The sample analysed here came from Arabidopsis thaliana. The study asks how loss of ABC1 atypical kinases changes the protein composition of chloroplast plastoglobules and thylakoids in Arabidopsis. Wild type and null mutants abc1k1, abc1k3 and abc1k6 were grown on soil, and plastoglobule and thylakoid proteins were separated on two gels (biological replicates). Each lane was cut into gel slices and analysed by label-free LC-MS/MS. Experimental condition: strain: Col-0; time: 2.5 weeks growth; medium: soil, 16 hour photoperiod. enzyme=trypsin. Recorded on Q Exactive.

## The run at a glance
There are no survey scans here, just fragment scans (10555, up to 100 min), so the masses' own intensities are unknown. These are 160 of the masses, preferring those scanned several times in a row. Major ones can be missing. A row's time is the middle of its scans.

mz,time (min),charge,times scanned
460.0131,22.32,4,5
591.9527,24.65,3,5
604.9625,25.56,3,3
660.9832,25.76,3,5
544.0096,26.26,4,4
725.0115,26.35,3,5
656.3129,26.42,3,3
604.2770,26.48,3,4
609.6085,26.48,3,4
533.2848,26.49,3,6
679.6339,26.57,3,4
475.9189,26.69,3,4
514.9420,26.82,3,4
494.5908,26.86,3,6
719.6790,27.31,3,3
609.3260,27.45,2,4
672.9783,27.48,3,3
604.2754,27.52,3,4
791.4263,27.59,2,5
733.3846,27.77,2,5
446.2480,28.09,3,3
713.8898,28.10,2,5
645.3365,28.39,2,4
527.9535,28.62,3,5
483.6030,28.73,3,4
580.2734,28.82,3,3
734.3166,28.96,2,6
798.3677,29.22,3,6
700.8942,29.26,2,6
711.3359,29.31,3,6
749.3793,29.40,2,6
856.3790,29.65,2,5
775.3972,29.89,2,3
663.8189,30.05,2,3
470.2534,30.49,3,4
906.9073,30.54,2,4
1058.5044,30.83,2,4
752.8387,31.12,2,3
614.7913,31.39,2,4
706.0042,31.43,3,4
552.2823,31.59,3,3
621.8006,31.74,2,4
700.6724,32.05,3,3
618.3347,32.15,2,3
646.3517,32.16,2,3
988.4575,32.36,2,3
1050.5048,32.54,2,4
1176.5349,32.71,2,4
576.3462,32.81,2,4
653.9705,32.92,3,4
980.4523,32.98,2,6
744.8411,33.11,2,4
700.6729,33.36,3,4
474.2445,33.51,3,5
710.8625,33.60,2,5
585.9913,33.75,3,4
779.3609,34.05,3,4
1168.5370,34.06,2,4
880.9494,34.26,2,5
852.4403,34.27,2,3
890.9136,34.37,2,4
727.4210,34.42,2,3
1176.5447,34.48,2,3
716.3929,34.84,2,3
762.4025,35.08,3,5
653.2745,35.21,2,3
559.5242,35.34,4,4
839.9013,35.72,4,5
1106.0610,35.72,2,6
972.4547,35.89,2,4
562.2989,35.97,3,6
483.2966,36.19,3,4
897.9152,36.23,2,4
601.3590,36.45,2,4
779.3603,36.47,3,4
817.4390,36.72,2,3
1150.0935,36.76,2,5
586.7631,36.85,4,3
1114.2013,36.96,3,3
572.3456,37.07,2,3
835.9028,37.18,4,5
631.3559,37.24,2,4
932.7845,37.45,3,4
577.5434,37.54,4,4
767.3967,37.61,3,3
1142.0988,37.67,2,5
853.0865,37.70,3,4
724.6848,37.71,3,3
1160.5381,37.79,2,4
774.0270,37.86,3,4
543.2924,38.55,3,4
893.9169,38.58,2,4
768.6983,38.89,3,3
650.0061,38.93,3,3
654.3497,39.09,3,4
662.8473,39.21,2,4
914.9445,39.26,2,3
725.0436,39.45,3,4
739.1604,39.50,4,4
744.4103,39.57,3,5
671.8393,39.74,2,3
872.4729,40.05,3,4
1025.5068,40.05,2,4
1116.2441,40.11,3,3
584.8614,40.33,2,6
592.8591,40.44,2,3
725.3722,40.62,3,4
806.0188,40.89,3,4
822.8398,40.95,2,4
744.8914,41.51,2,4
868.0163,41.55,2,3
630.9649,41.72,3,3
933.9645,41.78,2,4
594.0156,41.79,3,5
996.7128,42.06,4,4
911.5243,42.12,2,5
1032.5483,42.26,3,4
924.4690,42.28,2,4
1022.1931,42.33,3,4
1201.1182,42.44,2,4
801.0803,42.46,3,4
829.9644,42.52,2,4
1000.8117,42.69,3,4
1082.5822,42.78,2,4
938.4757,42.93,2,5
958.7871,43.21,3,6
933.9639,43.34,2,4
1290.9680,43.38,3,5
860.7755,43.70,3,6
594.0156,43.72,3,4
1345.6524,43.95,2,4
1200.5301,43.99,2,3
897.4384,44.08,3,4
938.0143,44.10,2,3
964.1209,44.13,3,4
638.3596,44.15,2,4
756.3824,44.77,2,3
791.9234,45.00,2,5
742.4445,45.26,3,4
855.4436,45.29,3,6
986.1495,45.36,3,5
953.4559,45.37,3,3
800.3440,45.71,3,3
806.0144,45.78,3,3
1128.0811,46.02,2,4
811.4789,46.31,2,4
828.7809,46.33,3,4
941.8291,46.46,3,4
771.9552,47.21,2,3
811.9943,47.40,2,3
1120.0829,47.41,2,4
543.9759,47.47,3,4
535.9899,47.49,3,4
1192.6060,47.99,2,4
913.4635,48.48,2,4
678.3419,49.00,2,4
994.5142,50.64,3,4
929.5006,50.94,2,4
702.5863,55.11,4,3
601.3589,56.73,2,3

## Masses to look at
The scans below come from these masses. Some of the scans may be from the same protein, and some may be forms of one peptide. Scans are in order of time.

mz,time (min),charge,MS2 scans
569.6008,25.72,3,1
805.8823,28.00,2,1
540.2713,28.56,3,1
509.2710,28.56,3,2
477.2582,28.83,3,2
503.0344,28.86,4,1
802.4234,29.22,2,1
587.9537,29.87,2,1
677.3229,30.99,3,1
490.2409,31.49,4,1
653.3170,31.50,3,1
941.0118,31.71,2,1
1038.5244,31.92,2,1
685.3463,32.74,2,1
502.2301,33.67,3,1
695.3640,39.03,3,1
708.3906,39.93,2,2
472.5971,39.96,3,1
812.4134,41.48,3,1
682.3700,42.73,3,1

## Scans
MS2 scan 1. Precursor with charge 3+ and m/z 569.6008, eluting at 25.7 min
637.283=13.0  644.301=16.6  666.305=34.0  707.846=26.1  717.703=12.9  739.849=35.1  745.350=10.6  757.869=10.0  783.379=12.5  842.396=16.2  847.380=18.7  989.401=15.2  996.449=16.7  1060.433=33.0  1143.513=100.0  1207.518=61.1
Putative peptide: EVFAM(+15.99)RDPTQEDPR
Confidence: 90%
Source protein: Succinate--CoA ligase [ADP-forming] subunit beta, mitochondrial (At2g20420, O82662)
Ions assigned:
644.301 y5
666.305 y11^2
745.350 y6
842.396 y7
847.380 b7-H2O

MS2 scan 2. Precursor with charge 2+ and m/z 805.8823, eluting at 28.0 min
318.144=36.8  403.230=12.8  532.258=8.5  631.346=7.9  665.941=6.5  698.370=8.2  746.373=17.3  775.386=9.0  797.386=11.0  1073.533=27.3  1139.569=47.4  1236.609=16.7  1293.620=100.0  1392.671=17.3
Putative peptide: M(+15.99)AVGYNNVDVEAANK
Confidence: 99%
Source protein: Glycerate dehydrogenase HPR, peroxisomal (HPR, Q9C9W5)
Ions assigned:
318.144 b3
403.230 y4
631.346 y6
746.373 y7
797.386 p-NH3^2
1073.533 y10
1236.609 y11
1293.620 y12
1392.671 y13

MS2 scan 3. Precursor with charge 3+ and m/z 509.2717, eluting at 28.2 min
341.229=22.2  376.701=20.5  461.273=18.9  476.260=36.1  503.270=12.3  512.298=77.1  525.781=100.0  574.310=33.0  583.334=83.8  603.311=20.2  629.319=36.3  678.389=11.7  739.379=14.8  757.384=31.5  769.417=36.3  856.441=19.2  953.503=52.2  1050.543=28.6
Putative peptide: KPYSPPSWASHLR
Confidence: 99%
Source protein: Bifunctional D-cysteine desulfhydrase/1-aminocyclopropane-1-carboxylate deaminase, mitochondrial (DCD, F4HYF3)
Ions assigned:
376.701 y6-NH3^2
476.260 b4
503.270 p-H2O^3
512.298 y4
525.781 y9^2
583.334 y5
739.379 b7-H2O
757.384 b7
769.417 y6
856.441 y7
953.503 y8
1050.543 y9

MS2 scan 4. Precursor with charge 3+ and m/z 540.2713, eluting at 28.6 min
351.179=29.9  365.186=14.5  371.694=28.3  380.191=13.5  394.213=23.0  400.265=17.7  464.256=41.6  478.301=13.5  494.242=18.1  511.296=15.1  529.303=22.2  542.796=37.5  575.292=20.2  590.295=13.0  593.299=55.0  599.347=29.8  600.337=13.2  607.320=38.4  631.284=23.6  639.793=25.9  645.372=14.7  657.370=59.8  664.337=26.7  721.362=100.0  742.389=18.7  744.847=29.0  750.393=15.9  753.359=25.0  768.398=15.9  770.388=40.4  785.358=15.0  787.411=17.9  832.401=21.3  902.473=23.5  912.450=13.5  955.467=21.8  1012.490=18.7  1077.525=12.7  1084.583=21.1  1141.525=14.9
Putative peptide: LNIHEYQGAELM(+15.99)GK
Confidence: 99%
Source protein: Succinate--CoA ligase [ADP-forming] subunit beta, mitochondrial (At2g20420, O82662)
Ions assigned:
464.256 y4
529.303 y5-CH4SO
575.292 y5-H2O
590.295 b5-NH3
593.299 y5
600.337 y6-CH4SO
607.320 b5
631.284 y11-NH3^2
639.793 y11^2
664.337 y6
721.362 y7
742.389 a6
744.847 y13-NH3^2
753.359 y13^2
770.388 b6
955.467 b8
1012.490 y9
1077.525 y10-CH4SO
1141.525 y10

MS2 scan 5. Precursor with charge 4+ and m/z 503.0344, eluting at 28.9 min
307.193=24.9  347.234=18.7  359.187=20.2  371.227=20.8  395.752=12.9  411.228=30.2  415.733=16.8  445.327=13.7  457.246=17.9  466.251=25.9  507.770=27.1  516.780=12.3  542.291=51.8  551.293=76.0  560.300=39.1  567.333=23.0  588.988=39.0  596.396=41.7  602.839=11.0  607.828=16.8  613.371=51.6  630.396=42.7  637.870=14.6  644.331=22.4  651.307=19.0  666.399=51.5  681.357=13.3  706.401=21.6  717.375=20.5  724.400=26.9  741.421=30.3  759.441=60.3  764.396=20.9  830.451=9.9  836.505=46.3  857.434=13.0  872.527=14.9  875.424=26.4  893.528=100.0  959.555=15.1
Putative peptide: QVQEIHLTTSLEQGGIKK
Confidence: 90%
Source protein: AT3g23700/MYM9_3 (SRRP1, Q9LK47)
Ions assigned:
359.187 b6-H2O^2
415.733 b7-H2O^2
466.251 b8-H2O^2
516.780 b9-H2O^2
560.300 b10-H2O^2
613.371 y6-NH3
630.396 y6
637.870 y12^2
681.357 b12-H2O^2
706.401 y13^2
717.375 b6-H2O
741.421 y7-H2O
759.441 y7
830.451 b7-H2O
872.527 y8
959.555 y9

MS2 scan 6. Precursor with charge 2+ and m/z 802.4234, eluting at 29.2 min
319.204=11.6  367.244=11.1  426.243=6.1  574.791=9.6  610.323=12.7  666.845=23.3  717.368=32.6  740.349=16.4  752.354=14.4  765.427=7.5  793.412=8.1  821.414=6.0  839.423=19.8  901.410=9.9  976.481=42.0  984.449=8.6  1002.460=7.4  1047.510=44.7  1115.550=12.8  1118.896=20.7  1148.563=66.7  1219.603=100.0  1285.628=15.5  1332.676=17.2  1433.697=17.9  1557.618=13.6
Putative peptide: GITIATAHVEYETAK
Confidence: 99%
Source protein: Elongation factor Tu, mitochondrial (TUFA, Q9ZT91)
Ions assigned:
574.791 y10^2
666.845 y12^2
717.368 y13^2
740.349 y6
765.427 b8
793.412 p-H2O^2
821.414 y7-H2O
839.423 y7
976.481 y8
1047.510 y9
1148.563 y10
1219.603 y11
1285.628 b12
1332.676 y12

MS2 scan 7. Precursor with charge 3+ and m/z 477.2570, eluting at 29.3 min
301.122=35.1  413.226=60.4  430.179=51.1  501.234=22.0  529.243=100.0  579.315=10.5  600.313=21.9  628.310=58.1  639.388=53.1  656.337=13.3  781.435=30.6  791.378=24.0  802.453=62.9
Putative peptide: HYEVVYLIHEK
Confidence: 90%
Source protein: Protein REGULATOR OF FATTY ACID COMPOSITION 3, chloroplastic (RFC3, Q948R9)
Ions assigned:
430.179 b3
529.243 b4
628.310 b5
639.388 y5
791.378 b6
802.453 y6

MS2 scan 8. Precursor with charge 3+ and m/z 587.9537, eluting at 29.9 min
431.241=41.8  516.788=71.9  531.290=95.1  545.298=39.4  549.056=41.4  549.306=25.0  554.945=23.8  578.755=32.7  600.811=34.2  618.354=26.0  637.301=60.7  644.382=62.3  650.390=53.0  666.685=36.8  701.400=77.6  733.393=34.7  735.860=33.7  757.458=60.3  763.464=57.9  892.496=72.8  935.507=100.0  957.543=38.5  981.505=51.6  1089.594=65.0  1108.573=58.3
Putative peptide: GYAM(+15.99)NTSEELEFVKK
Confidence: 90%
Source protein: Bifunctional D-cysteine desulfhydrase/1-aminocyclopropane-1-carboxylate deaminase, mitochondrial (DCD, F4HYF3)
Ions assigned:
650.390 y5
735.860 y12^2
763.464 y6
1108.573 y9

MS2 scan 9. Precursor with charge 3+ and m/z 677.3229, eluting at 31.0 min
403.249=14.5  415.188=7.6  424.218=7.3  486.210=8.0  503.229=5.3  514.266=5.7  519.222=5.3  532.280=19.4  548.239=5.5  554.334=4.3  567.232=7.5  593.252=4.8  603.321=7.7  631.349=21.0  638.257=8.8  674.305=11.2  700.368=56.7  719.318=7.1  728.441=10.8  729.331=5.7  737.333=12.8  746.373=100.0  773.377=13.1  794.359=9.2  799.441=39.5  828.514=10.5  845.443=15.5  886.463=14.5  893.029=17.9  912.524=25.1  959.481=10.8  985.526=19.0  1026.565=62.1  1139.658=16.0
Compared with scan 2, this peptide measures about 419.20 Da heavier. Recurring here: that scan's y6 and y7. Shifted by that mass: that scan's b3 to 737.333 (b7 here).
Putative peptide: AFSNM(+15.99)AVGYNNVDVEAANK
Confidence: 90%
Source protein: Glycerate dehydrogenase HPR, peroxisomal (HPR, Q9C9W5)
Ions assigned:
415.188 internal-DVEA
503.229 b5-CH4SO
514.266 y5-H2O
532.280 y5
567.232 b5
631.349 y6
638.257 b6
719.318 b7-H2O
729.331 y7-NH3
737.333 b7
746.373 y7
794.359 b8
845.443 y8
959.481 y9

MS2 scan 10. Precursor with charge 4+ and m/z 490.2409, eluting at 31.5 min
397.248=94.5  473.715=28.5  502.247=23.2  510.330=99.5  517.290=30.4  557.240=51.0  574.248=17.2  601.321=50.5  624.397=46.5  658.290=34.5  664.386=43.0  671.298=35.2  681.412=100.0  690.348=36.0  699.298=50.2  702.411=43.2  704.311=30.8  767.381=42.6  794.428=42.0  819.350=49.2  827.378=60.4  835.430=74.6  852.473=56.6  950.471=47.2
Putative peptide: WTGSFHQFDGNGNLLHK
Confidence: 90%
Source protein: Glutamate NMDA receptor subunit epsilon-1, putative (DUF3598) (BFA1, F4J1U2)
Ions assigned:
397.248 y3
510.330 y4
664.386 y6-NH3
681.412 y6
690.348 y12^2
827.378 y15-NH3^2
835.430 y8-NH3
852.473 y8
950.471 y9-NH3

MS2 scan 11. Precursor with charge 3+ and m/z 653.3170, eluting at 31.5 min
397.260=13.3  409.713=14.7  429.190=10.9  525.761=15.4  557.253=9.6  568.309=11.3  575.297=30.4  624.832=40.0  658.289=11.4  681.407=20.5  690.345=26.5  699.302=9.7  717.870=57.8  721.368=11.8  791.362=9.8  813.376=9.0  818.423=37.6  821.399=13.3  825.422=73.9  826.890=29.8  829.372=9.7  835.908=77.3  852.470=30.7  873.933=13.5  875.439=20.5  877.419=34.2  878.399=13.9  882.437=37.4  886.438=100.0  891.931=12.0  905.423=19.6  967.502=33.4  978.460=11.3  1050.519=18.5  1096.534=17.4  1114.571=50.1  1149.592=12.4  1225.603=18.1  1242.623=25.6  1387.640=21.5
The same neutral mass as scan 10, in a different charge state and at about the same time. Shared peaks include scan 10's y6, y8 and y12^2.
Putative peptide: WTGSFHQFDGNGNLLHK
Confidence: 99%
Source protein: Glutamate NMDA receptor subunit epsilon-1, putative (DUF3598) (BFA1, F4J1U2)
Ions assigned:
397.260 y3
429.190 internal-GSFH
681.407 y6
690.345 y12^2
826.890 y15-H2O^2
829.372 b15-NH3^2
835.908 y15^2
852.470 y8
877.419 y16-H2O^2
886.438 y16^2
967.502 y9
1114.571 y10
1225.603 y11-NH3
1242.623 y11

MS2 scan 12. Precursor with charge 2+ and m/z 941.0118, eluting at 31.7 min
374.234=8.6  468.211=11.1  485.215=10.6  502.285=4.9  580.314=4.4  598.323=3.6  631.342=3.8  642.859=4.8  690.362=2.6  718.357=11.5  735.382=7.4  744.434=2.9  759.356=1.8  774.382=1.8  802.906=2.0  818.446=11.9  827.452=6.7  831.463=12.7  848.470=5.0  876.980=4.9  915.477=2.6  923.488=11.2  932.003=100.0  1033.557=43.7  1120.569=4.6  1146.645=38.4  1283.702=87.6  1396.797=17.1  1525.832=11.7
Relative to scan 5, this peptide measures about 128.10 Da lighter. Moved by the same mass: scan 5's y7 to 631.342 (y6 here), y8 to 744.434 (y7 here), y9 to 831.463 (y8 here).
Putative peptide: QVQEIHLTTSLEQGGIK
Confidence: 99%
Source protein: AT3g23700/MYM9_3 (SRRP1, Q9LK47)
Ions assigned:
468.211 b4-NH3
580.314 b5-H2O
598.323 b5
631.342 y6
690.362 b12^2
718.357 b6-NH3
735.382 b6
744.434 y7
774.382 b14-NH3^2
802.906 b15-NH3^2
818.446 y15-H2O^2
827.452 y15^2
831.463 y8
848.470 b7
876.980 y16^2
915.477 y9-NH3
932.003 p-H2O^2
1033.557 y10
1120.569 b10-NH3
1146.645 y11
1283.702 y12
1396.797 y13
1525.832 y14

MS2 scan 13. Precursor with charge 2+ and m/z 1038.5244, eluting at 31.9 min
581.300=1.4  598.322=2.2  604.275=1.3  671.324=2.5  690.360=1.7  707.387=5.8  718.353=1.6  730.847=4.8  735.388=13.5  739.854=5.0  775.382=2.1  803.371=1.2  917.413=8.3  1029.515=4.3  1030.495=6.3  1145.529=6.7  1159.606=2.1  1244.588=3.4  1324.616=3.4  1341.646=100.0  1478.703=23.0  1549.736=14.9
Putative peptide: GLENLAHPVLDNAQNDAER
Confidence: 90%
Source protein: Glutamate NMDA receptor subunit epsilon-1, putative (DUF3598) (BFA1, F4J1U2)
Ions assigned:
581.300 b6-NH3
598.322 b6
604.275 y5
671.324 y12^2
707.387 a7
718.353 b7-NH3
730.847 y13-H2O^2
735.388 b7
739.854 y13^2
775.382 y14^2
803.371 y7
917.413 y8
1029.515 p-H2O^2
1145.529 y10
1159.606 b11
1244.588 y11
1324.616 y12-NH3
1341.646 y12
1478.703 y13
1549.736 y14

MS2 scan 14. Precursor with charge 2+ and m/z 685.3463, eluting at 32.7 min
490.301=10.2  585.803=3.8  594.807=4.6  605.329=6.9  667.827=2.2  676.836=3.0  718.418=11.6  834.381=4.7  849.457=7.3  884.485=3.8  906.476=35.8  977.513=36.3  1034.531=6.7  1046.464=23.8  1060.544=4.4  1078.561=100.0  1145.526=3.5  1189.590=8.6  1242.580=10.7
Putative peptide: YQTAGMLDTTLR
Confidence: 99%
Source protein: Glutamate NMDA receptor subunit epsilon-1, putative (DUF3598) (BFA1, F4J1U2)
Ions assigned:
490.301 y4
594.807 y11-H2O^2
605.329 y5
676.836 p-NH3^2
718.418 y6
849.457 y7
906.476 y8
977.513 y9
1060.544 y10-H2O
1078.561 y10
1189.590 y11-NH3

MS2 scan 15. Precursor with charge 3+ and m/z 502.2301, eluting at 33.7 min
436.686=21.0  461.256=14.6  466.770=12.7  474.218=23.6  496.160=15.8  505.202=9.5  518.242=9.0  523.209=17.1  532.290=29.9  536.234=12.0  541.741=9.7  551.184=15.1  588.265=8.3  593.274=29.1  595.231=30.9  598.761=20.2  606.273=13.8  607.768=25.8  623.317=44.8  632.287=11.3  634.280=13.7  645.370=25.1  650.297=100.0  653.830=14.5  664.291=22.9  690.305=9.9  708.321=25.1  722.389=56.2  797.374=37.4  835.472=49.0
Putative peptide: SPTGEVIFGGETMR and an aluminium ion in place of three protons (+23.958 Da), position not fixed by the fragments
Confidence: 40%
Source protein: Photosystem II CP43 reaction center protein (psbC, P56778), if the peptide is right
Ions assigned:
496.160 b5
518.242 y4-H2O
593.274 y5
595.231 b6
632.287 y6-H2O
650.297 y6
690.305 b7-H2O
708.321 b7
797.374 y7

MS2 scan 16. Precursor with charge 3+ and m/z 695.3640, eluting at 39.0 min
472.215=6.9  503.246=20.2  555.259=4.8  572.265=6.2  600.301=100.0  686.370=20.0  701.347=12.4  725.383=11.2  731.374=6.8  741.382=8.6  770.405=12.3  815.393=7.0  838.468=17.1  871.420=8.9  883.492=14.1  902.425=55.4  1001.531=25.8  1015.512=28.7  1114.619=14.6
Putative peptide: VVSQDLQLWLSNTPPSDGK
Confidence: 90%
Source protein: AT3g23700/MYM9_3 (SRRP1, Q9LK47)
Ions assigned:
503.246 y5
600.301 y6
701.347 y7
770.405 b7
815.393 y8
883.492 b8
902.425 y9
1015.512 y10

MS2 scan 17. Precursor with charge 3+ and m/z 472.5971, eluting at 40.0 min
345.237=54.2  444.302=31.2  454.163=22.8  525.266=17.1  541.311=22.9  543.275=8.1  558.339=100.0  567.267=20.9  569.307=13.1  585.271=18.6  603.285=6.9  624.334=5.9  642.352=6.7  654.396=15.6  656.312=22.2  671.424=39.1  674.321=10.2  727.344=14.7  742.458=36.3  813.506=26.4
Putative peptide: EGMATLAALNVLGR
Confidence: 90%
Source protein: Glycerate dehydrogenase HPR, peroxisomal (HPR, Q9C9W5)
Ions assigned:
541.311 y5-NH3
558.339 y5
585.271 b6-H2O
603.285 b6
654.396 y6-NH3
656.312 b7-H2O
671.424 y6
674.321 b7
727.344 b8-H2O
742.458 y7
813.506 y8

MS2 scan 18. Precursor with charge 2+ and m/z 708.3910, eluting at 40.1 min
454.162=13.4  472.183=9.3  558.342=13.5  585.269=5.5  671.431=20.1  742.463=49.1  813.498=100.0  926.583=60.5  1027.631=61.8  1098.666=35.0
Same neutral mass as scan 17, in a different charge state and at about the same time. Recurring here: scan 17's y5, y6, y7 and y8.
Putative peptide: EGMATLAALNVLGR
Confidence: 99%
Source protein: Glycerate dehydrogenase HPR, peroxisomal (HPR, Q9C9W5)
Ions assigned:
472.183 b5-H2O
558.342 y5
585.269 b6-H2O
671.431 y6
742.463 y7
813.498 y8
926.583 y9
1027.631 y10
1098.666 y11

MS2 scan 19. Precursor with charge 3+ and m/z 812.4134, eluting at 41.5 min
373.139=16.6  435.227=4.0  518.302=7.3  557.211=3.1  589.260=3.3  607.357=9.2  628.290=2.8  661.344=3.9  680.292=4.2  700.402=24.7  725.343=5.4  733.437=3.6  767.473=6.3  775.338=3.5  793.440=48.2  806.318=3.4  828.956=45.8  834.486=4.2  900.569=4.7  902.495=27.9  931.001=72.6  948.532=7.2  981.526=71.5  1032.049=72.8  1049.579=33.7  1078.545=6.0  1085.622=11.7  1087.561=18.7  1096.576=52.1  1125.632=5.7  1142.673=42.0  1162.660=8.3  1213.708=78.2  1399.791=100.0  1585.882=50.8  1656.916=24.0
Putative peptide: DQETTGFAWWAGNARLINLSGK
Confidence: 99%
Source protein: Photosystem II CP43 reaction center protein (psbC, P56778)
Ions assigned:
373.139 b3
518.302 y5
607.357 y12^2
700.402 y13^2
793.440 y14^2
828.956 y15^2
900.569 y8
902.495 y16^2
931.001 y17^2
981.526 y18^2
1032.049 y19^2
1087.561 y20-H2O^2
1096.576 y20^2
1125.632 y11-NH3
1142.673 y11
1213.708 y12
1399.791 y13
1585.882 y14
1656.916 y15

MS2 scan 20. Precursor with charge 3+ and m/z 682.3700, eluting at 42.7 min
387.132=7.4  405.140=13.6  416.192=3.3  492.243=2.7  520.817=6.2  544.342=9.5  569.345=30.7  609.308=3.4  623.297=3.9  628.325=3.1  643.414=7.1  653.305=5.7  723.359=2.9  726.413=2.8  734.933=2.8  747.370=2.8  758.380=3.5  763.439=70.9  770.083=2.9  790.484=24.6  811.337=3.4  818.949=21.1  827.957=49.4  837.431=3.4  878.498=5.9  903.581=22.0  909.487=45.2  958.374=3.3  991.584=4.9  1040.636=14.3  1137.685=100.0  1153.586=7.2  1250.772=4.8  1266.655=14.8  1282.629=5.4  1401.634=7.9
Putative peptide: GGLYEGW(+31.99)LPHLFVGNLLK
Confidence: 90%
Source protein: Glycerate dehydrogenase HPR, peroxisomal (HPR, Q9C9W5)
Ions assigned:
387.132 internal-EGW(+31.99)-H2O
405.140 internal-EGW(+31.99)
520.817 y9^2
544.342 y5
569.345 y10^2
643.414 y6
726.413 y12-NH3^2
734.933 y12^2
763.439 y13^2
790.484 y7
818.949 y14-H2O^2
827.957 y14^2
903.581 y8
909.487 y15^2
1040.636 y9
1137.685 y10
1250.772 y11

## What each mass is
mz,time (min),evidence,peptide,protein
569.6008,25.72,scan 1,EVFAM(+15.99)RDPTQEDPR,At2g20420
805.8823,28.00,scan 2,M(+15.99)AVGYNNVDVEAANK,HPR
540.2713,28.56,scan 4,LNIHEYQGAELM(+15.99)GK,At2g20420
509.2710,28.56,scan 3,KPYSPPSWASHLR,DCD
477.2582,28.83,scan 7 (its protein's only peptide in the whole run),HYEVVYLIHEK,RFC3 (rests on one peptide)
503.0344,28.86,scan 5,QVQEIHLTTSLEQGGIKK,SRRP1
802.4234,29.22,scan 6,GITIATAHVEYETAK,TUFA
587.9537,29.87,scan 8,GYAM(+15.99)NTSEELEFVKK,DCD
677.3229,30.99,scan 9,AFSNM(+15.99)AVGYNNVDVEAANK,HPR
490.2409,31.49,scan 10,WTGSFHQFDGNGNLLHK,BFA1
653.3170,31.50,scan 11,WTGSFHQFDGNGNLLHK,BFA1
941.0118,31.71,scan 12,QVQEIHLTTSLEQGGIK,SRRP1
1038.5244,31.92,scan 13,GLENLAHPVLDNAQNDAER,BFA1
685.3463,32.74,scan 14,YQTAGMLDTTLR,BFA1
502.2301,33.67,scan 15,"SPTGEVIFGGETMR and an aluminium ion in place of three protons (+23.958 Da), position not fixed by the fragments (only a guess)","psbC, if the peptide is right"
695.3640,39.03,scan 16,VVSQDLQLWLSNTPPSDGK,SRRP1
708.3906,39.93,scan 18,EGMATLAALNVLGR,HPR
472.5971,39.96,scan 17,EGMATLAALNVLGR,HPR
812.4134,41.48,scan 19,DQETTGFAWWAGNARLINLSGK,psbC
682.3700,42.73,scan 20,GGLYEGW(+31.99)LPHLFVGNLLK,HPR

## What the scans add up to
- Scans 1 and 4: 2 peptides of Succinate--CoA ligase [ADP-forming] subunit beta, mitochondrial (At2g20420, O82662). These scans cover residues 27-40 and 262-275 of its 421 residues.
- Scans 2, 9, 17, 18 and 20: 4 peptides of Glycerate dehydrogenase HPR, peroxisomal (HPR, Q9C9W5). These scans cover residues 89-107, 147-164 and 330-343 of its 386 residues.
- Scans 3 and 8: 2 peptides of Bifunctional D-cysteine desulfhydrase/1-aminocyclopropane-1-carboxylate deaminase, mitochondrial (DCD, F4HYF3). These scans cover residues 35-47 and 306-320 of its 401 residues.
- Scans 5, 12 and 16: 3 peptides of AT3g23700/MYM9_3 (SRRP1, Q9LK47). These scans cover residues 337-355 and 365-382 of its 392 residues.
- Scans 10, 11, 13 and 14: 3 peptides of Glutamate NMDA receptor subunit epsilon-1, putative (DUF3598) (BFA1, F4J1U2). These scans cover residues 73-89, 164-175 and 239-257 of its 396 residues.